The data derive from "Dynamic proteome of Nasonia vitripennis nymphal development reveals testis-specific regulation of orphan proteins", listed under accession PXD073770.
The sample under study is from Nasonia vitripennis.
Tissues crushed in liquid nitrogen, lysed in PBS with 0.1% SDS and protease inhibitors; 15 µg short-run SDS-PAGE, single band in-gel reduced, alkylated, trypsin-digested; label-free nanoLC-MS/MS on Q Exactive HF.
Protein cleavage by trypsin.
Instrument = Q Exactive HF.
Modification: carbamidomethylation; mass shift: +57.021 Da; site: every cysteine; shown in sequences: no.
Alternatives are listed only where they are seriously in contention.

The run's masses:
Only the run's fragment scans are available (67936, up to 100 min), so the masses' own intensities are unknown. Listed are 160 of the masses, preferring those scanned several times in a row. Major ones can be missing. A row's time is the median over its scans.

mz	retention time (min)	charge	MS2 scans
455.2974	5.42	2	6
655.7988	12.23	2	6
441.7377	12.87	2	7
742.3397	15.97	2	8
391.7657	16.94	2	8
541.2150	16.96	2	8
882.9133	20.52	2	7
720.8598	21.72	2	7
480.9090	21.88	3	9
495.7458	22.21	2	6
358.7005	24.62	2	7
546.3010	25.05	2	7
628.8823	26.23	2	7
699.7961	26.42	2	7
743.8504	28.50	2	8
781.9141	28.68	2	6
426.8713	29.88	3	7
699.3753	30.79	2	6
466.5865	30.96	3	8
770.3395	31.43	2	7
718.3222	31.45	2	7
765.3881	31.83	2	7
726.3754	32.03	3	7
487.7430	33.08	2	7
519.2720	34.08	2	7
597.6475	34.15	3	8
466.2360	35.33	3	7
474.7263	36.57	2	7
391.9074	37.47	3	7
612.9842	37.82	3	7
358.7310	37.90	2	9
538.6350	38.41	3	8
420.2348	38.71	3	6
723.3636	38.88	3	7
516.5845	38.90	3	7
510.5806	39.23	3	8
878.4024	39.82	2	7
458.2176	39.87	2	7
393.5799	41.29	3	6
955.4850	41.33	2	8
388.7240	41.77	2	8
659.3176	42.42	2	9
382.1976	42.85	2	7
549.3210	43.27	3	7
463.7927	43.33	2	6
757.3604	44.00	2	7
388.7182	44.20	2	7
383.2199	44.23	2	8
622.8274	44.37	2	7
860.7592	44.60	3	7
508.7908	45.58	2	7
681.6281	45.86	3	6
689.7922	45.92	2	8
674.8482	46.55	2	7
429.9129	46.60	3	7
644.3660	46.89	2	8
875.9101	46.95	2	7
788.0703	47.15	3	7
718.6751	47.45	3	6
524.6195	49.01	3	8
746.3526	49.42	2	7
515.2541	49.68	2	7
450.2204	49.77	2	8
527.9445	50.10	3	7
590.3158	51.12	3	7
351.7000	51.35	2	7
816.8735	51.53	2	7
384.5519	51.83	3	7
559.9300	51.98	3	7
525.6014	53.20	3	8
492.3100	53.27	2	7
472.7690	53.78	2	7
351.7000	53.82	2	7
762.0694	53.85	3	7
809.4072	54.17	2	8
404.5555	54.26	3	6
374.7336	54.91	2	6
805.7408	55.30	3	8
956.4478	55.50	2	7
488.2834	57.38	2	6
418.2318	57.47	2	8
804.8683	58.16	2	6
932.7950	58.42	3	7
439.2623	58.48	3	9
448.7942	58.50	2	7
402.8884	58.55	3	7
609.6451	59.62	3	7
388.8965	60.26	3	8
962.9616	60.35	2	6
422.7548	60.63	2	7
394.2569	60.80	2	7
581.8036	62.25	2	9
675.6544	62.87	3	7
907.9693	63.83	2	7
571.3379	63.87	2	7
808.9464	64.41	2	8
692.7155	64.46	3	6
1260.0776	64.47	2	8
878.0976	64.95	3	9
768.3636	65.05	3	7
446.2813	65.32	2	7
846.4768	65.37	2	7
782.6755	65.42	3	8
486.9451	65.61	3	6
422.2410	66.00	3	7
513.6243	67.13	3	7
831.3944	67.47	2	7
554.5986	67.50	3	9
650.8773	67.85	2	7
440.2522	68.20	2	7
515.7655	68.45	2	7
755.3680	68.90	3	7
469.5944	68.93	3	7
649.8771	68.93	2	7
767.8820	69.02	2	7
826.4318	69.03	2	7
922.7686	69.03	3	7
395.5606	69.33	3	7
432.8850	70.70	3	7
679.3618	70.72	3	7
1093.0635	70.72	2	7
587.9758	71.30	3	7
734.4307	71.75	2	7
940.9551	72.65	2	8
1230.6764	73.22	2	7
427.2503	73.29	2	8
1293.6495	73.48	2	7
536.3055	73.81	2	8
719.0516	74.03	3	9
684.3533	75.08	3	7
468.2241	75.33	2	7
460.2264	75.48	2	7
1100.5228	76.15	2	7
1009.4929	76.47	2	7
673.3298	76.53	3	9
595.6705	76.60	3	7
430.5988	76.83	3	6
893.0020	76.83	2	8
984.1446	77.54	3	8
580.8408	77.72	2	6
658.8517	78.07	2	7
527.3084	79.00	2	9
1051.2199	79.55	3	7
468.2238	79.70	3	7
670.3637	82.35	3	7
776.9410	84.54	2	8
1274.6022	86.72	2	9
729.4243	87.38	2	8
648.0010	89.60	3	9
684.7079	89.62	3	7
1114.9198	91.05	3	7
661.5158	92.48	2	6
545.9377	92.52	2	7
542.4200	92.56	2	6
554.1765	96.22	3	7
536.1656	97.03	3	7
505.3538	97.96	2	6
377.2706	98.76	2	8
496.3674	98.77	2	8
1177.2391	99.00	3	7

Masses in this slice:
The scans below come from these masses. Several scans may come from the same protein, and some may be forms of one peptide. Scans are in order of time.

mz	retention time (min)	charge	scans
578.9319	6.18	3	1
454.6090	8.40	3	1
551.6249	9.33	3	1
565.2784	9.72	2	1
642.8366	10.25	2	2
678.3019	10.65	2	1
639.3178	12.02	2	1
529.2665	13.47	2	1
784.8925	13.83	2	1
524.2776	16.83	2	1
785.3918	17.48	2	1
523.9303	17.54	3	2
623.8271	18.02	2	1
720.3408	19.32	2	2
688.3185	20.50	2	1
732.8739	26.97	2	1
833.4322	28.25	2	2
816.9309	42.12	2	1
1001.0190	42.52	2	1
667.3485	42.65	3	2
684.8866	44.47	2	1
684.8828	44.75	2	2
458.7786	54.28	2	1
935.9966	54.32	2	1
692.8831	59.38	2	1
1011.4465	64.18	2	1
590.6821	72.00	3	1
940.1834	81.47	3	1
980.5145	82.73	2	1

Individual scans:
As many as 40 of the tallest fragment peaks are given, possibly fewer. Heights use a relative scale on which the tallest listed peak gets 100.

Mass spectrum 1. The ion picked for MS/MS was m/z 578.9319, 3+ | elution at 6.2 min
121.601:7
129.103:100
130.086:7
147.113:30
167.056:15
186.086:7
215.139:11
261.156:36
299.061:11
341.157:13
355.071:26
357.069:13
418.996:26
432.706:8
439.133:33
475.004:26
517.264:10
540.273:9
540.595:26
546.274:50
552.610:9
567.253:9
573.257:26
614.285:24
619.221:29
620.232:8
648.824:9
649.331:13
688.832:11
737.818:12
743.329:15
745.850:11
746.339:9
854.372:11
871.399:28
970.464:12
Leading candidate: DRS[+79.9663]PTKVQESHENK (confidence 95%)
Fragment annotation: 147.113 y1 | 261.156 y2 | 614.285 y5 | 743.329 y6 | 871.399 y7 | 970.464 y8 | 648.824 y11(2+) | 439.133 b3 | 432.706 b7(2+) | 737.818 b12(2+) | 129.103 y1-18 | 130.086 y1-17 | 854.372 y7-17 | 341.157 b3-98 | 619.221 b5-18 | 688.832 b12-98(2+) | 745.850 b13-98(2+) | 546.274 precursor-98(3+) | 573.257 precursor-17(3+) | 649.331 y11(2+) 13C

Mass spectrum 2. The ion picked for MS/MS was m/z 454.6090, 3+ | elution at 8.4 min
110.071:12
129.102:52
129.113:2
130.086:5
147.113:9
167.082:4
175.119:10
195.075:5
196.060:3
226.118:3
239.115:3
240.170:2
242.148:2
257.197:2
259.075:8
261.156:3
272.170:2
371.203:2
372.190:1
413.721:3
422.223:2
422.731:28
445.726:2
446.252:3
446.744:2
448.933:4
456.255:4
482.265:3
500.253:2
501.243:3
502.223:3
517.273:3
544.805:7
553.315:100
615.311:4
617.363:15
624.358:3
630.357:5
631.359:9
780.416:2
Leading candidate: KKPLRDQHAIR (confidence 75%)
Fragment annotation: 175.119 y1 | 624.358 y5 | 553.315 y9(2+) | 617.363 y10(2+) | 257.197 b2 | 129.102 b2(2+) | 544.805 y9-17(2+) | 240.170 b2-17 | 448.933 precursor-17(3+) | 110.071 immonium H | 129.113 immonium R

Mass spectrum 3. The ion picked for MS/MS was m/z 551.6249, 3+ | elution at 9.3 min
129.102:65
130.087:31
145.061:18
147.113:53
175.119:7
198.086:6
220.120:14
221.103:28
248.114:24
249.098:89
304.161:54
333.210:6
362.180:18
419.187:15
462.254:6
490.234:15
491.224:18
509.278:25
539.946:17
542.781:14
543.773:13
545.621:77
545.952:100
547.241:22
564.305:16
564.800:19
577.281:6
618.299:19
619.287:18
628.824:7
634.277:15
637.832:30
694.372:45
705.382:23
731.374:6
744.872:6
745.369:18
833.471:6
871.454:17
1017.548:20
Leading candidate: QHIEQPSKKDESVK (confidence 99%)
Fragment annotation: 147.113 y1 | 333.210 y3 | 462.254 y4 | 577.281 y5 | 705.382 y6 | 833.471 y7 | 1017.548 y9 | 509.278 y9(2+) | 637.832 y11(2+) | 694.372 y12(2+) | 129.102 y1-18 | 130.087 y1-17 | 564.305 y10-18(2+) | 564.800 y10-17(2+) | 628.824 y11-18(2+) | 248.114 b2-18 | 249.098 b2-17 | 362.180 b3-17 | 490.234 b4-18 | 491.224 b4-17 | 618.299 b5-18 | 619.287 b5-17 | 744.872 b13-18(2+) | 745.369 b13-17(2+) | 545.621 precursor-18(3+) | 545.952 precursor-17(3+)

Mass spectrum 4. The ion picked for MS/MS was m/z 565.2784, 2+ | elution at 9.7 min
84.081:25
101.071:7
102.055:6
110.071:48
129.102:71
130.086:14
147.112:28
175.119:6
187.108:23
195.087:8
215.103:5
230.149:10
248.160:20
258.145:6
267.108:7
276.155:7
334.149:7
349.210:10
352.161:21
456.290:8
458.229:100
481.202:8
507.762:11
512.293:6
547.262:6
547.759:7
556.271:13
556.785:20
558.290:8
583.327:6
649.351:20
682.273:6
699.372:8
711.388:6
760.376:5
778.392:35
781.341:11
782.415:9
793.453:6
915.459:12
Leading candidate: DVHESNVTTK (confidence 99%)
Fragment annotation: 147.112 y1 | 248.160 y2 | 349.210 y3 | 649.351 y6 | 778.392 y7 | 915.459 y8 | 458.229 y8(2+) | 507.762 y9(2+) | 215.103 b2 | 352.161 b3 | 481.202 b4 | 682.273 b6 | 781.341 b7 | 129.102 y1-18 | 130.086 y1-17 | 230.149 y2-18 | 760.376 y7-18 | 334.149 b3-18 | 187.108 a2 | 556.271 precursor-18(2+) | 267.108 internal HE | 84.081 immonium K-17 | 102.055 immonium E | 110.071 immonium H

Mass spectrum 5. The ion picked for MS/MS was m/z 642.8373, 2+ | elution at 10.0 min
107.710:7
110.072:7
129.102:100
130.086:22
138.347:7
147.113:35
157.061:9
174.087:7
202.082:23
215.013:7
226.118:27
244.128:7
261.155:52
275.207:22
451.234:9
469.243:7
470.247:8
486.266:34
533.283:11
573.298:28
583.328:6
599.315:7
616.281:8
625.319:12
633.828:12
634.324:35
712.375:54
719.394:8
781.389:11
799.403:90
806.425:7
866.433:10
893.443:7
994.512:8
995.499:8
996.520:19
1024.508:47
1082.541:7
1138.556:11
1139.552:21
Leading candidate: ARQNLESPQNK (confidence 99%)
Fragment annotation: 147.113 y1 | 261.155 y2 | 486.266 y4 | 573.298 y5 | 470.247 b4 | 583.328 b5 | 712.375 b6 | 799.403 b7 | 1024.508 b9 | 1138.556 b10 | 129.102 y1-18 | 130.086 y1-17 | 244.128 y2-17 | 469.243 y4-17 | 781.389 b7-18 | 996.520 a9 | 633.828 precursor-18(2+) | 634.324 precursor-17(2+) | 226.118 internal PQ

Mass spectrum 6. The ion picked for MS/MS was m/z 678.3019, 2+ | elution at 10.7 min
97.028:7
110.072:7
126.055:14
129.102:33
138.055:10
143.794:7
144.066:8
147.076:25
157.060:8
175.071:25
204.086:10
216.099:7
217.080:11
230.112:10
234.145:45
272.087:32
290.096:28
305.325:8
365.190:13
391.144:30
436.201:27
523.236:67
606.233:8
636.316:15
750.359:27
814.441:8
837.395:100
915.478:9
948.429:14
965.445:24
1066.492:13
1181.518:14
Leading candidate: SSDTQSNISSDSK (confidence 99%)
Fragment annotation: 234.145 y2 | 436.201 y4 | 523.236 y5 | 636.316 y6 | 750.359 y7 | 837.395 y8 | 965.445 y9 | 1066.492 y10 | 1181.518 y11 | 175.071 b2 | 290.096 b3 | 391.144 b4 | 606.233 b6 | 129.102 y1-18 | 948.429 y9-17 | 157.060 b2-18 | 272.087 b3-18 | 147.076 a2 | 217.080 internal DT | 230.112 internal TQ

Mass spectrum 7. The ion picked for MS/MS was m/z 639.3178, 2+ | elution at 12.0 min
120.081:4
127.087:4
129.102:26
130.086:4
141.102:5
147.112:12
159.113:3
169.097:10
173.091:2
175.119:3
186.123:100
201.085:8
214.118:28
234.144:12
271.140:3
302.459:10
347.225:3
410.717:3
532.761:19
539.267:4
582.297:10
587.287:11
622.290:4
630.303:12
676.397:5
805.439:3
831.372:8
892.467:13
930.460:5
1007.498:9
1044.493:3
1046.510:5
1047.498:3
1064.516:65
Leading candidate: NVGDSESNKISK (confidence 99%)
Fragment annotation: 147.112 y1 | 234.144 y2 | 347.225 y3 | 676.397 y6 | 805.439 y7 | 892.467 y8 | 1007.498 y9 | 1064.516 y10 | 532.761 y10(2+) | 582.297 y11(2+) | 214.118 b2 | 271.140 b3 | 1044.493 b10 | 129.102 y1-18 | 130.086 y1-17 | 1046.510 y10-18 | 1047.498 y10-17 | 186.123 a2

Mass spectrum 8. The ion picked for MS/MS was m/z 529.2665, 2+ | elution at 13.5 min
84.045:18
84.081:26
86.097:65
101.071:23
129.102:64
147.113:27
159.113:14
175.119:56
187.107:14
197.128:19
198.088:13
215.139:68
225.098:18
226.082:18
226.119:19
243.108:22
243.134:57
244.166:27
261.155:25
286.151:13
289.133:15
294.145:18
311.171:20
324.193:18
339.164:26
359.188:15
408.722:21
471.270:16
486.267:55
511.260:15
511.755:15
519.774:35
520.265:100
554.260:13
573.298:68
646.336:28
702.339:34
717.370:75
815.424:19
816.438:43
Compared with scan 5, the neutral mass is about 227.14 Da lighter. The peaks in common include scan 5's y1, y2, y4 and y5. Shifted by that mass: scan 5's b4 to 243.108 (b2 here).
Leading candidate: QNLESPQNK (confidence 99%)
Fragment annotation: 147.113 y1 | 261.155 y2 | 486.267 y4 | 573.298 y5 | 702.339 y6 | 815.424 y7 | 243.108 b2 | 129.102 y1-18 | 225.098 b2-18 | 226.082 b2-17 | 339.164 b3-17 | 554.260 b5-18 | 101.071 a1 | 520.265 precursor-18(2+) | 215.139 internal LE-28 | 226.119 internal PQ | 243.134 internal LE | 84.045 immonium E-18 | 84.081 immonium K-17 | 86.097 immonium L/I

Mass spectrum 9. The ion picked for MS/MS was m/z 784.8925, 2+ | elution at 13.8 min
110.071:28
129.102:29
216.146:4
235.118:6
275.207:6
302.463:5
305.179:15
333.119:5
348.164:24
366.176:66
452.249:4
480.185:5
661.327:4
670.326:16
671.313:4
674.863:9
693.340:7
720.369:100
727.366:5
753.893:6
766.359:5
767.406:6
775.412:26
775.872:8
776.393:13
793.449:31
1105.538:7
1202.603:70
Leading candidate: DIHPANVDNSTEKK as its M+1 isotope (confidence 90%)
Fragment annotation: 275.207 y2 | 1105.538 y10 | 1202.603 y11 | 670.326 y12(2+) | 366.176 b3 | 129.102 y1-18 | 661.327 y12-18(2+) | 348.164 b3-18 | 775.872 precursor-17(2+) | 235.118 internal HP | 110.071 immonium H

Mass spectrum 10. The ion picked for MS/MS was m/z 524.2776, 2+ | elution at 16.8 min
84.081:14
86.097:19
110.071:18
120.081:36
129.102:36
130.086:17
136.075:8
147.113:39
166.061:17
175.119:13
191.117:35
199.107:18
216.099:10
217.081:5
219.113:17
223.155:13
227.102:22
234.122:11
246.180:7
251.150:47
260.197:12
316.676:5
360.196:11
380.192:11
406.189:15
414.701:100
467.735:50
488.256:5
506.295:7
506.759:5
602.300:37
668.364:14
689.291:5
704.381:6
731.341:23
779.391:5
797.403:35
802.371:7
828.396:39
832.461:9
Leading candidate: LHEYSTAVK (confidence 99%)
Fragment annotation: 147.113 y1 | 246.180 y2 | 668.364 y6 | 797.403 y7 | 467.735 y8(2+) | 251.150 b2 | 380.192 b3 | 731.341 b6 | 802.371 b7 | 129.102 y1-18 | 130.086 y1-17 | 779.391 y7-18 | 223.155 a2 | 84.081 immonium K-17 | 86.097 immonium L/I | 110.071 immonium H | 136.075 immonium Y
Probable co-eluting peptide: FAPENQANR/2 at m/z 523.75, with 175.119 y1 | 219.113 b2 | 360.196 y3 | 488.256 y4 | 602.300 y5 | 828.396 y7

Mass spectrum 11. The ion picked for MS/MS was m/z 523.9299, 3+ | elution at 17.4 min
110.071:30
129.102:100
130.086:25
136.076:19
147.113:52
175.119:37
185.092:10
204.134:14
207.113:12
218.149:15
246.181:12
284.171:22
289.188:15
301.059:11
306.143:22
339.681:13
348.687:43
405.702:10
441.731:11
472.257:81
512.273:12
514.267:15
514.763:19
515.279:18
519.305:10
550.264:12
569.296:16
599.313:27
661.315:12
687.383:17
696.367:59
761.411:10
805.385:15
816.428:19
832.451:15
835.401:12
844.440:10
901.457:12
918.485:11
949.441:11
Leading candidate: ETDKIEGTPSVEHK (confidence 90%)
Fragment annotation: 147.113 y1 | 284.171 y2 | 207.113 y3(2+) | 599.313 y5 | 696.367 y6 | 348.687 y6(2+) | 129.102 y1-18 | 130.086 y1-17 | 339.681 y6-18(2+) | 569.296 b5-18 | 550.264 internal PSVEH | 110.071 immonium H

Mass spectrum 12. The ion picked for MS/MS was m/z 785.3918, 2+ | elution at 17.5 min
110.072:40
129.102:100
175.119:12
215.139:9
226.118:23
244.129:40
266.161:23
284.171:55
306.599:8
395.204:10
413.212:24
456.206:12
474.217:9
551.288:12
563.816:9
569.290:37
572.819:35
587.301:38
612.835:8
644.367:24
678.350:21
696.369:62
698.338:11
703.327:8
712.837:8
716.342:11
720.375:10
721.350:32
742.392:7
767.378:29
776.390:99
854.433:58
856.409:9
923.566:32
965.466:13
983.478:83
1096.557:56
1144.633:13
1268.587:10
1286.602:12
Leading candidate: ETDKIEGTPSVEHK (confidence 99%)
Fragment annotation: 284.171 y2 | 413.212 y3 | 696.369 y6 | 854.433 y8 | 983.478 y9 | 1096.557 y10 | 612.835 y11(2+) | 474.217 b4 | 587.301 b5 | 716.342 b6 | 1286.602 b12 | 129.102 y1-18 | 266.161 y2-18 | 395.204 y3-18 | 678.350 y6-18 | 965.466 y9-18 | 456.206 b4-18 | 569.290 b5-18 | 698.338 b6-18 | 856.409 b8-18 | 1268.587 b12-18 | 703.327 b13-18(2+) | 776.390 precursor-18(2+) | 244.129 internal DK | 110.072 immonium H

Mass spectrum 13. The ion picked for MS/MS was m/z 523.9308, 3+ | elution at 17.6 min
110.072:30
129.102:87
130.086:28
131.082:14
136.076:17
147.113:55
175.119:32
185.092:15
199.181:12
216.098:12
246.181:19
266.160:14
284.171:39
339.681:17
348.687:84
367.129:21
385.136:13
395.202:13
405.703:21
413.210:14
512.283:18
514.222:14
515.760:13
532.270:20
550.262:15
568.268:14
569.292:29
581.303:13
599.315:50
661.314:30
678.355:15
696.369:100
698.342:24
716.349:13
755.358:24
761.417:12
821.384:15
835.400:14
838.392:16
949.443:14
Same neutral mass as scan 12, in a different charge state and at about the same time. Recurring here: that scan's b6, y2, y3 and y6.
Leading candidate: ETDKIEGTPSVEHK (confidence 99%)
Fragment annotation: 147.113 y1 | 284.171 y2 | 413.210 y3 | 512.283 y4 | 599.315 y5 | 696.369 y6 | 348.687 y6(2+) | 716.349 b6 | 129.102 y1-18 | 130.086 y1-17 | 266.160 y2-18 | 395.202 y3-18 | 581.303 y5-18 | 678.355 y6-18 | 339.681 y6-18(2+) | 569.292 b5-18 | 698.342 b6-18 | 755.358 b7-18 | 185.092 internal PS | 550.262 internal PSVEH | 110.072 immonium H

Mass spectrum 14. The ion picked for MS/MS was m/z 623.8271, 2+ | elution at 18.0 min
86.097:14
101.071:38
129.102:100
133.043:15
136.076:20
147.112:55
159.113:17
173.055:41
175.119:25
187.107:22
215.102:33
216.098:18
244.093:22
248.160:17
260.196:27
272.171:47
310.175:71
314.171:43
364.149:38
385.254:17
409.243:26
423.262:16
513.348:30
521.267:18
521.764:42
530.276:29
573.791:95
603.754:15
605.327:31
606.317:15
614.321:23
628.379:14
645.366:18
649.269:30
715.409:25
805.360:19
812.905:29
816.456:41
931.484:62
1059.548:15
Leading candidate: VSQDTSDKLPR as its M+1 isotope (confidence 99%)
Fragment annotation: 175.119 y1 | 272.171 y2 | 385.254 y3 | 513.348 y4 | 628.379 y5 | 715.409 y6 | 816.456 y7 | 931.484 y8 | 1059.548 y9 | 530.276 y9(2+) | 573.791 y10(2+) | 187.107 b2 | 521.267 y9-18(2+) | 521.764 y9-17(2+) | 159.113 a2 | 614.321 precursor-18(2+) | 216.098 internal SQ | 244.093 internal QD | 86.097 immonium L/I | 101.071 immonium Q

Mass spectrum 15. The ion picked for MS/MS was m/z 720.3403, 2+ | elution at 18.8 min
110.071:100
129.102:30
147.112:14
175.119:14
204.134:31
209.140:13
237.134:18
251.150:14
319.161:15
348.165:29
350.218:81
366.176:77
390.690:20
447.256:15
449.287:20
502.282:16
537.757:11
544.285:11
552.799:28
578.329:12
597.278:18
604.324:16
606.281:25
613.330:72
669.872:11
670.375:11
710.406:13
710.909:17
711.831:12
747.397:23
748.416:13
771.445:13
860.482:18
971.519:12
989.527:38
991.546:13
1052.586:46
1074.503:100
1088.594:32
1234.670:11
Leading candidate: DIHPANVDNSTEK (confidence 90%)
Fragment annotation: 147.112 y1 | 1074.503 y10 | 537.757 y10(2+) | 606.281 y11(2+) | 366.176 b3 | 129.102 y1-18 | 597.278 y11-18(2+) | 348.165 b3-18 | 711.831 precursor-17(2+) | 110.071 immonium H
Probable co-eluting peptide: VLHVELGKDKDGK/2 at m/z 719.41, with 204.134 y2 | 319.161 y3 | 350.218 b3 | 447.256 y4 | 449.287 b4 | 578.329 b5 | 747.397 y7 | 860.482 y8 | 989.527 y9 | 1088.594 y10 | 1234.670 b11

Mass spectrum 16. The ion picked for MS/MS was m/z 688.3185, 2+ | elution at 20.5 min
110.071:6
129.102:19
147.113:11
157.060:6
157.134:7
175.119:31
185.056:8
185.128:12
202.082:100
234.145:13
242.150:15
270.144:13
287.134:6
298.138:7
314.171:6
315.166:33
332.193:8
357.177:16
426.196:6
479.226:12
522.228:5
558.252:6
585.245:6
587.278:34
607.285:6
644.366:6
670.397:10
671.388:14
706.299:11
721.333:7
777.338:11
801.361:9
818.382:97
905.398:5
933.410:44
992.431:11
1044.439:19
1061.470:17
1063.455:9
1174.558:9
Leading candidate: SNLQDPNQNMSK (confidence 99%)
Fragment annotation: 147.113 y1 | 234.145 y2 | 479.226 y4 | 607.285 y5 | 721.333 y6 | 818.382 y7 | 933.410 y8 | 1061.470 y9 | 1174.558 y10 | 202.082 b2 | 315.166 b3 | 558.252 b5 | 129.102 y1-18 | 801.361 y7-17 | 1044.439 y9-17 | 522.228 y9-18(2+) | 185.056 b2-17 | 298.138 b3-17 | 426.196 b4-17 | 242.150 internal LQ | 357.177 internal LQD | 585.245 internal PNQNM
Probable co-eluting peptide: LAEASQAADESER/2 at m/z 688.82, with 175.119 y1 | 185.128 b2 | 314.171 b3 | 706.299 y6 | 777.338 y7 | 905.398 y8 | 992.431 y9

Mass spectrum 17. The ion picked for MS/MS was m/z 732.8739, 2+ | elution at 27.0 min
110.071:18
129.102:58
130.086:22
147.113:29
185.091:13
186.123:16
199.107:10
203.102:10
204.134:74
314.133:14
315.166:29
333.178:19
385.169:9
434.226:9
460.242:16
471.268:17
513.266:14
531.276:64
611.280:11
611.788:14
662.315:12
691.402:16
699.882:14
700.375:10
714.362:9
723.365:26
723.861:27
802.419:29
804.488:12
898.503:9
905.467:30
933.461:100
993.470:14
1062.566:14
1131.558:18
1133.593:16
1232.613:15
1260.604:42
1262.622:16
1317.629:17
Leading candidate: TTEAEEISTKVEK (confidence 98%)
Fragment annotation: 147.113 y1 | 691.402 y6 | 804.488 y7 | 1062.566 y9 | 1133.593 y10 | 1262.622 y11 | 203.102 b2 | 129.102 y1-18 | 130.086 y1-17 | 185.091 b2-18 | 314.133 b3-18 | 385.169 b4-18 | 723.861 precursor-18(2+)
Probable co-eluting peptide: LSNRPAYMPTEGK/2 at m/z 732.37, with 204.134 y2 | 315.166 b3 | 333.178 y3 | 434.226 y4 | 471.268 b4 | 531.276 y5 | 662.315 y6 | 802.419 b7 | 933.461 b8 | 993.470 y9 | 1131.558 b10 | 1260.604 b11 | 1317.629 b12

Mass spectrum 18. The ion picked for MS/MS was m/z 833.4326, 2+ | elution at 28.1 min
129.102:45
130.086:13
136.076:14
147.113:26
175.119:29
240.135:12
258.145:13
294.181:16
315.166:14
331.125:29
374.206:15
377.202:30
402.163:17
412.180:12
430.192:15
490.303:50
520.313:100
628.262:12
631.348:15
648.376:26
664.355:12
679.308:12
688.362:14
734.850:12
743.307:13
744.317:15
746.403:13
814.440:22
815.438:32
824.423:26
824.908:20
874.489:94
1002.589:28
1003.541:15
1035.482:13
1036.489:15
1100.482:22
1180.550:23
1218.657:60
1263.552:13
Leading candidate: SSSSVSEKPISSITEK (confidence 90%)
Fragment annotation: 147.113 y1 | 377.202 y3 | 664.355 y6 | 874.489 y8 | 1002.589 y9 | 1218.657 y11 | 746.403 y14(2+) | 129.102 y1-18 | 130.086 y1-17 | 258.145 y2-18 | 331.125 b4-18 | 430.192 b5-18 | 824.423 precursor-18(2+) | 824.908 precursor-17(2+)

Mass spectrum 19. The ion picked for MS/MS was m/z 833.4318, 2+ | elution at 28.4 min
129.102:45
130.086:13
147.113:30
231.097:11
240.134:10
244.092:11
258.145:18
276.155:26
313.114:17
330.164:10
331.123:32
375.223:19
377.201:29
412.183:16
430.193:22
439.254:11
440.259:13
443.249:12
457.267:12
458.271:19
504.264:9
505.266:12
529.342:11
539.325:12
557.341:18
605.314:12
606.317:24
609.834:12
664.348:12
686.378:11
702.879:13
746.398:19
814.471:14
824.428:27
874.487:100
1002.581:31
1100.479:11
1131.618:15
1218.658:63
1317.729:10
The same precursor as scan 18 and at about the same time. Recurring here: scan 18's y1, y3, y6, y8, y9, y11 and y14(2+).
Leading candidate: SSSSVSEKPISSITEK (confidence 99%)
Fragment annotation: 147.113 y1 | 276.155 y2 | 377.201 y3 | 664.348 y6 | 874.487 y8 | 1002.581 y9 | 1131.618 y10 | 1218.658 y11 | 609.834 y11(2+) | 1317.729 y12 | 702.879 y13(2+) | 746.398 y14(2+) | 129.102 y1-18 | 130.086 y1-17 | 258.145 y2-18 | 244.092 b3-18 | 331.123 b4-18 | 430.193 b5-18 | 824.428 precursor-18(2+) | 231.097 internal TE

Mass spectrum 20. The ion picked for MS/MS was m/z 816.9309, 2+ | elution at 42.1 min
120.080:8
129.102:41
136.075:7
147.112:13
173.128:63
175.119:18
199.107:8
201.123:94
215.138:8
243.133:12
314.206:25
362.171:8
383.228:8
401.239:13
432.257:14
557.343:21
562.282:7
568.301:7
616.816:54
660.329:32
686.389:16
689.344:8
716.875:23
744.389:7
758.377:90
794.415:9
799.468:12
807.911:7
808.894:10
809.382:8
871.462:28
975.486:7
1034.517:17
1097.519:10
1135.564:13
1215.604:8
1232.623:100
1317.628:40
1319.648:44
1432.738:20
Leading candidate: TVLSPTYLPNDREK (confidence 99%)
Fragment annotation: 147.112 y1 | 432.257 y3 | 758.377 y6 | 871.462 y7 | 1034.517 y8 | 1135.564 y9 | 1232.623 y10 | 616.816 y10(2+) | 1319.648 y11 | 660.329 y11(2+) | 1432.738 y12 | 716.875 y12(2+) | 201.123 b2 | 314.206 b3 | 401.239 b4 | 129.102 y1-18 | 1215.604 y10-17 | 383.228 b4-18 | 744.389 b7-18 | 173.128 a2 | 199.107 internal PT | 362.171 internal PTY | 136.075 immonium Y

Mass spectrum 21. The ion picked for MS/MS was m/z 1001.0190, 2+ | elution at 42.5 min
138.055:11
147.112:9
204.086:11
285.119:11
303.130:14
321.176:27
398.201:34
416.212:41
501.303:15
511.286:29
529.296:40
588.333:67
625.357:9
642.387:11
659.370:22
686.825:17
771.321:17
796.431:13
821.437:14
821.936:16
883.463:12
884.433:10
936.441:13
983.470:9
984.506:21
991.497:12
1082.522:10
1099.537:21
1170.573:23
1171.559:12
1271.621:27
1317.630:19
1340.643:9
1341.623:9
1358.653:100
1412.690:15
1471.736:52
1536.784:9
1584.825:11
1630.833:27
Leading candidate: ISNTLISTADTSHAPAVSSK as its M+1 isotope (confidence 99%)
Fragment annotation: 147.112 y1 | 321.176 y3 | 588.333 y6 | 659.370 y7 | 796.431 y8 | 883.463 y9 | 984.506 y10 | 1099.537 y11 | 1170.573 y12 | 1271.621 y13 | 1358.653 y14 | 1471.736 y15 | 1584.825 y16 | 416.212 b4 | 529.296 b5 | 642.387 b6 | 1412.690 b14 | 1340.643 y14-18 | 1341.623 y14-17 | 398.201 b4-18 | 511.286 b5-18 | 625.357 b6-17 | 501.303 a5 | 285.119 internal SNT-18 | 303.130 internal SNT

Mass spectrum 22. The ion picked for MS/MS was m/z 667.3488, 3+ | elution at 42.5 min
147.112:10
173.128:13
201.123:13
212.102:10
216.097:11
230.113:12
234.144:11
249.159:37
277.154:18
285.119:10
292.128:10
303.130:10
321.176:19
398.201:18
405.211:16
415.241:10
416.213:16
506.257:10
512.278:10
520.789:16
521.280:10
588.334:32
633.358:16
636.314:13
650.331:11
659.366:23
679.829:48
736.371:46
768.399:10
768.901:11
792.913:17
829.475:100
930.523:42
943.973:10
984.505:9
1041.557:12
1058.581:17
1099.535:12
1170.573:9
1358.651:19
Leading candidate: ISNTLISTADTSHAPAVSSK (confidence 99%)
Fragment annotation: 147.112 y1 | 234.144 y2 | 321.176 y3 | 588.334 y6 | 659.366 y7 | 984.505 y10 | 1099.535 y11 | 1170.573 y12 | 636.314 y13(2+) | 1358.651 y14 | 679.829 y14(2+) | 736.371 y15(2+) | 792.913 y16(2+) | 943.973 y19(2+) | 201.123 b2 | 416.213 b4 | 398.201 b4-18 | 173.128 a2 | 216.097 internal NT | 285.119 internal SNT-18 | 303.130 internal SNT
Probable co-eluting peptide: LYQTPVGAVATSK/2 at m/z 667.87, with 277.154 b2 | 405.211 b3 | 506.257 b4 | 633.358 y7 | 829.475 y9 | 930.523 y10 | 1058.581 y11

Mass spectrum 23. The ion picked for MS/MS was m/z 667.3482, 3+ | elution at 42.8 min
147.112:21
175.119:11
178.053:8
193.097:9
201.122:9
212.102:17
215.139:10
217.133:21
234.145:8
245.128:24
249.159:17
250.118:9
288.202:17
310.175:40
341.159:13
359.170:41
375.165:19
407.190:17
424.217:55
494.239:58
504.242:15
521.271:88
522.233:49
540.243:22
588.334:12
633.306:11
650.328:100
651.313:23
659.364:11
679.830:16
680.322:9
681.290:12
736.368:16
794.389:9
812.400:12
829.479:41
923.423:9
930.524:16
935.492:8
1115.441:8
The same precursor as scan 22 and at about the same time. Shared peaks include that scan's b2, y1, y2, y6, y7, y14(2+) and y15(2+).
Leading candidate: ISNTLISTADTSHAPAVSSK (confidence 90%)
Fragment annotation: 147.112 y1 | 234.145 y2 | 588.334 y6 | 659.364 y7 | 679.830 y14(2+) | 736.368 y15(2+) | 201.122 b2

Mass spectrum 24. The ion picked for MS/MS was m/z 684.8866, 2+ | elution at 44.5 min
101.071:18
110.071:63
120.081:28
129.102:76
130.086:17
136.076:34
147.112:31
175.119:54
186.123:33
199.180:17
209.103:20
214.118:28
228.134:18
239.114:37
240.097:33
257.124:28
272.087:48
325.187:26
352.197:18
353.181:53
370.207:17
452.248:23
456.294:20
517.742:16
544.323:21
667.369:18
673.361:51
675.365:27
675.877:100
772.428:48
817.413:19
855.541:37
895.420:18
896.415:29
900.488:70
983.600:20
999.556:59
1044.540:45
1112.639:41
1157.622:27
Leading candidate: QQIVQVEQQLR (confidence 99%)
Fragment annotation: 175.119 y1 | 544.323 y4 | 673.361 y5 | 772.428 y6 | 900.488 y7 | 999.556 y8 | 1112.639 y9 | 257.124 b2 | 370.207 b3 | 239.114 b2-18 | 240.097 b2-17 | 352.197 b3-18 | 353.181 b3-17 | 452.248 b4-17 | 101.071 a1 | 675.877 precursor-18(2+) | 228.134 internal VQ

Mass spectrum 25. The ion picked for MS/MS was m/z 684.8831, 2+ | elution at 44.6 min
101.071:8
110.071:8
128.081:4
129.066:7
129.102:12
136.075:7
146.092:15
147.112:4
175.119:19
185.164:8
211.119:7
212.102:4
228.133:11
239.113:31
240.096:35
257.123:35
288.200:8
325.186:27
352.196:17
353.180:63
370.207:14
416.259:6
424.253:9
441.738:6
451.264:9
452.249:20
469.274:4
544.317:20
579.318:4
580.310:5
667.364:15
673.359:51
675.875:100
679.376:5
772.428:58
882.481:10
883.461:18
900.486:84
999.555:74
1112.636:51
The same precursor as scan 24 and at about the same time. The peaks in common include that scan's b3, y1, y4, y5, y6, y7, y8 and y9.
Leading candidate: QQIVQVEQQLR (confidence 99%)
Fragment annotation: 175.119 y1 | 288.200 y2 | 416.259 y3 | 544.317 y4 | 673.359 y5 | 772.428 y6 | 900.486 y7 | 999.555 y8 | 1112.636 y9 | 257.123 b2 | 370.207 b3 | 469.274 b4 | 882.481 y7-18 | 883.461 y7-17 | 441.738 y7-18(2+) | 239.113 b2-18 | 240.096 b2-17 | 352.196 b3-18 | 353.180 b3-17 | 451.264 b4-18 | 452.249 b4-17 | 579.318 b5-18 | 580.310 b5-17 | 679.376 b6-17 | 101.071 a1 | 675.875 precursor-18(2+) | 228.133 internal VQ

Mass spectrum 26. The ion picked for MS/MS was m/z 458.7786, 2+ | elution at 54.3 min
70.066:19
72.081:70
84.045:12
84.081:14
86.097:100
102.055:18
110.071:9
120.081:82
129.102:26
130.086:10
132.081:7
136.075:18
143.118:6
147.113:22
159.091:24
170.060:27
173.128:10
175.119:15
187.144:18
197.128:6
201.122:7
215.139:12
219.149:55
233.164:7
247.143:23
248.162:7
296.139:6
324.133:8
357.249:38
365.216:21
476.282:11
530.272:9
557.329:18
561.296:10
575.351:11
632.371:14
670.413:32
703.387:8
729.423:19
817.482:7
Leading candidate: VFLAEPLK (confidence 99%)
Fragment annotation: 147.113 y1 | 357.249 y3 | 557.329 y5 | 670.413 y6 | 817.482 y7 | 247.143 b2 | 129.102 y1-18 | 130.086 y1-17 | 219.149 a2 | 70.066 immonium P | 72.081 immonium V | 84.045 immonium E-18 | 84.081 immonium K-17 | 86.097 immonium L/I | 102.055 immonium E | 120.081 immonium F

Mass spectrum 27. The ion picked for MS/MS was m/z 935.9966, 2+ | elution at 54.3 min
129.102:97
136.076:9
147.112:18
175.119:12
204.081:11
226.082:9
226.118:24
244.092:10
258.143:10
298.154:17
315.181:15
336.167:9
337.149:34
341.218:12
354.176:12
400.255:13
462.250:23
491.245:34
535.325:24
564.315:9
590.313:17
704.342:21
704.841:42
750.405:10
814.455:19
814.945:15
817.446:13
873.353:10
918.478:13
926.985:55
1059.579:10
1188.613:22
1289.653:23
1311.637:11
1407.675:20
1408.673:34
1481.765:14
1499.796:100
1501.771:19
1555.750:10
Leading candidate: ENKPLTEELNIVSEQK (confidence 90%)
Fragment annotation: 147.112 y1 | 491.245 y4 | 590.313 y5 | 817.446 y7 | 1059.579 y9 | 1188.613 y10 | 1289.653 y11 | 1499.796 y13 | 750.405 y13(2+) | 814.455 y14(2+) | 244.092 b2 | 129.102 y1-18 | 258.143 y2-17 | 1481.765 y13-18 | 226.082 b2-18 | 354.176 b3-18 | 564.315 b5-18 | 926.985 precursor-18(2+) | 341.218 internal LNI

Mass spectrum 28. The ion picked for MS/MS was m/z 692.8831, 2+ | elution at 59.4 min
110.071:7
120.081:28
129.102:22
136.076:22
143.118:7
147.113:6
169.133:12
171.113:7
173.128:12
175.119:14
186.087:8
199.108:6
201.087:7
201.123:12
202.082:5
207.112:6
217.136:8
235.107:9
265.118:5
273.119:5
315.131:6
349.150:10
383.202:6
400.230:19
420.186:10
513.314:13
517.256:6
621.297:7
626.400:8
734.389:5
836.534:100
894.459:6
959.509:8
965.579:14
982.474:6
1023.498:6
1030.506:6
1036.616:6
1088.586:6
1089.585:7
Leading candidate: FSNAEPIILPQR (confidence 99%)
Fragment annotation: 175.119 y1 | 400.230 y3 | 513.314 y4 | 626.400 y5 | 836.534 y7 | 965.579 y8 | 1036.616 y9 | 235.107 b2 | 349.150 b3 | 420.186 b4 | 383.202 y3-17 | 207.112 a2 | 186.087 internal NA | 201.087 internal AE | 202.082 internal SN | 273.119 internal SNA | 315.131 internal NAE | 120.081 immonium F

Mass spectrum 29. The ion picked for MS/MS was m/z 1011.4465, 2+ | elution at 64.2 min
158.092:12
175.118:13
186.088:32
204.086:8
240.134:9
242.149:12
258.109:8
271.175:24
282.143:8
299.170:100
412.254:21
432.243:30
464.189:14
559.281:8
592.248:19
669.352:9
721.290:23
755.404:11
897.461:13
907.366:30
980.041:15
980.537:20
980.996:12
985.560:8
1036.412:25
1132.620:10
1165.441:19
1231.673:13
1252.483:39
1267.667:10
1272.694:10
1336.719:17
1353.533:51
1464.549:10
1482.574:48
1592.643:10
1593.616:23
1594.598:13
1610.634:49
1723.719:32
Leading candidate: NALLQETSEEWEQCER (confidence 99%)
Fragment annotation: 175.118 y1 | 464.189 y3 | 592.248 y4 | 721.290 y5 | 907.366 y6 | 1036.412 y7 | 1252.483 y9 | 1353.533 y10 | 1482.574 y11 | 1610.634 y12 | 1723.719 y13 | 186.088 b2 | 299.170 b3 | 412.254 b4 | 669.352 b6 | 1593.616 y12-17 | 282.143 b3-17 | 158.092 a2 | 271.175 a3 | 242.149 internal LQ | 258.109 internal QE

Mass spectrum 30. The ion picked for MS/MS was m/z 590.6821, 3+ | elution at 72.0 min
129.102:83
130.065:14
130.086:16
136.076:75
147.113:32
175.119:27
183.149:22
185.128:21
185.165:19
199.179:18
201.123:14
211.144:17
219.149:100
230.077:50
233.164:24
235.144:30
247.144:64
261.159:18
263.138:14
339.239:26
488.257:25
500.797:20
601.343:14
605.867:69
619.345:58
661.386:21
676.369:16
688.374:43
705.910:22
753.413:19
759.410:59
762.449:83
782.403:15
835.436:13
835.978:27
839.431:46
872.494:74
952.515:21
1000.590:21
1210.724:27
Against scan 26, this peptide measures about 853.48 Da heavier. The peaks in common include scan 26's b2. Moved by the same mass: that scan's y1 to 1000.590 (y9 here), y3 to 1210.724 (y11 here).
Leading candidate: VFLAEPLKLASLNQAR (confidence 99%)
Fragment annotation: 175.119 y1 | 488.257 y4 | 601.343 y5 | 688.374 y6 | 759.410 y7 | 872.494 y8 | 1000.590 y9 | 500.797 y9(2+) | 1210.724 y11 | 605.867 y11(2+) | 705.910 y13(2+) | 762.449 y14(2+) | 835.978 y15(2+) | 247.144 b2 | 661.386 y12-18(2+) | 219.149 a2 | 183.149 internal PL-28 | 185.128 internal LA | 201.123 internal SL | 211.144 internal PL | 233.164 internal FL-28 | 261.159 internal FL | 339.239 internal PLK

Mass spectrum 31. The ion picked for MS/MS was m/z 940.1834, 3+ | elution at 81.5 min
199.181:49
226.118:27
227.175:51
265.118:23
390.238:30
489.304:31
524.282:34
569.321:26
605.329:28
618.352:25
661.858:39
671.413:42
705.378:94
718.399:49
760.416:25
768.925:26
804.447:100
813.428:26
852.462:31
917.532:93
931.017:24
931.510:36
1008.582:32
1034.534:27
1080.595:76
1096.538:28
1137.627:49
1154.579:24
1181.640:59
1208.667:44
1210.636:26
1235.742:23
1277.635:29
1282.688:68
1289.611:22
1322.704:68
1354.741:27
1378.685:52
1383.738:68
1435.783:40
Leading candidate: IISLRPDNVEANLTTTYIVSETLQK (confidence 90%)
Fragment annotation: 489.304 y4 | 618.352 y5 | 705.378 y6 | 804.447 y7 | 917.532 y8 | 1080.595 y9 | 1181.640 y10 | 1282.688 y11 | 1383.738 y12 | 227.175 b2 | 1008.582 b9 | 1137.627 b10 | 569.321 b10(2+) | 1208.667 b11 | 1322.704 b12 | 661.858 b12(2+) | 1435.783 b13 | 718.399 b13(2+) | 768.925 b14(2+) | 760.416 b14-17(2+) | 199.181 a2 | 265.118 internal TY

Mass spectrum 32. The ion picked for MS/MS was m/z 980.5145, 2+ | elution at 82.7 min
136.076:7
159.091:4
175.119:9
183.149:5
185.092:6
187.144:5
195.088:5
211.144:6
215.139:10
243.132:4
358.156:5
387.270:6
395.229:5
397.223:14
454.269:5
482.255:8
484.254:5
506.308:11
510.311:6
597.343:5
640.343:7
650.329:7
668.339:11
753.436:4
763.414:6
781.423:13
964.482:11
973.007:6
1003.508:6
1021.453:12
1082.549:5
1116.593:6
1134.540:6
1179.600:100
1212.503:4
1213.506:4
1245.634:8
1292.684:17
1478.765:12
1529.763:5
Leading candidate: SPSPIWIPGSTTYADVLR (confidence 90%)
Fragment annotation: 175.119 y1 | 387.270 y3 | 1082.549 y10 | 1179.600 y11 | 1292.684 y12 | 1478.765 y13 | 185.092 b2 | 668.339 b6 | 781.423 b7 | 650.329 b6-18 | 763.414 b7-18 | 640.343 a6 | 183.149 internal PI-28 | 211.144 internal PI | 395.229 internal PSPI | 397.223 internal PIW | 484.254 internal SPIW | 510.311 internal PIWI | 136.076 immonium Y | 159.091 immonium W

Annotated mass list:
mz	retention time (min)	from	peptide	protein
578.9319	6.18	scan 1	DRS[+79.9663]PTKVQESHENK	Nesprin-1 (A0A7M7IQN9)
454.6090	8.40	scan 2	KKPLRDQHAIR (uncertain)	Nesprin-1 (A0A7M7IQN9), if the peptide is right
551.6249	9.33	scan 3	QHIEQPSKKDESVK	Nesprin-1 (A0A7M7IQN9)
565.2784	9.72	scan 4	DVHESNVTTK	Nesprin-1 (A0A7M7IQN9)
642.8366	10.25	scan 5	ARQNLESPQNK	Nesprin-1 (A0A7M7IQN9)
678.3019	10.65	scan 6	SSDTQSNISSDSK	Nesprin-1 (A0A7M7IQN9)
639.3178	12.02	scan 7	NVGDSESNKISK	Nesprin-1 (A0A7M7IQN9)
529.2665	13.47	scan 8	QNLESPQNK	Nesprin-1 (A0A7M7IQN9)
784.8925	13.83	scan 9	DIHPANVDNSTEKK as its M+1 isotope	Nesprin-1 (A0A7M7IQN9)
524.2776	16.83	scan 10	LHEYSTAVK	Nesprin-1 (A0A7M7IQN9)
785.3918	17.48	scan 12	ETDKIEGTPSVEHK	Nesprin-1 (A0A7M7IQN9)
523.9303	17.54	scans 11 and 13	ETDKIEGTPSVEHK	Nesprin-1 (A0A7M7IQN9)
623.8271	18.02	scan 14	VSQDTSDKLPR as its M+1 isotope	Nesprin-1 (A0A7M7IQN9)
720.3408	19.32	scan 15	DIHPANVDNSTEK	Nesprin-1 (A0A7M7IQN9)
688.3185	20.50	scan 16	SNLQDPNQNMSK	Nesprin-1 (A0A7M7IQN9)
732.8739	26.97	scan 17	TTEAEEISTKVEK	Nesprin-1 (A0A7M7IQN9)
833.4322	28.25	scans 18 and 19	SSSSVSEKPISSITEK	Nesprin-1 (A0A7M7IQN9)
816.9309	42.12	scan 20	TVLSPTYLPNDREK	Nesprin-1 (A0A7M7IQN9)
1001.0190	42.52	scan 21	ISNTLISTADTSHAPAVSSK as its M+1 isotope	Nesprin-1 (A0A7M7IQN9)
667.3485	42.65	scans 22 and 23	ISNTLISTADTSHAPAVSSK	Nesprin-1 (A0A7M7IQN9)
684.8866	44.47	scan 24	QQIVQVEQQLR	Nesprin-1 (A0A7M7IQN9)
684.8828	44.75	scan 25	QQIVQVEQQLR	Nesprin-1 (A0A7M7IQN9)
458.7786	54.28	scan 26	VFLAEPLK	Nesprin-1 (A0A7M7IQN9)
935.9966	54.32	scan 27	ENKPLTEELNIVSEQK	Nesprin-1 (A0A7M7IQN9)
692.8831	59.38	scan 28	FSNAEPIILPQR	Nesprin-1 (A0A7M7IQN9)
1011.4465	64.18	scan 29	NALLQETSEEWEQCER	Nesprin-1 (A0A7M7IQN9)
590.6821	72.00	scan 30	VFLAEPLKLASLNQAR	Nesprin-1 (A0A7M7IQN9)
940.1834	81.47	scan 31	IISLRPDNVEANLTTTYIVSETLQK	Nesprin-1 (A0A7M7IQN9)
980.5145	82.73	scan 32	SPSPIWIPGSTTYADVLR	Nesprin-1 (A0A7M7IQN9)

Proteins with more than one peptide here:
- Scans 1, 3, 4, 5, 6, 7, 8, 9, 10, 11, 12, 13, 14, 15, 16, 17, 18, 19, 20, 21, 22, 23, 24, 25, 26, 27, 28, 29, 30, 31 and 32: 25 peptides of Nesprin-1 (A0A7M7IQN9). These scans cover residues 7739-7754, 7757-7765, 7815-7830, 7842-7852, 7942-7966, 8185-8202, 8233-8246, 8378-8432, 8505-8534, 8557-8570, 8627-8640, 8749-8760, 8772-8787, 8856-8867, 8938-8975 and 9058-9068 of its 15739 residues. Scan 2 may belong here too.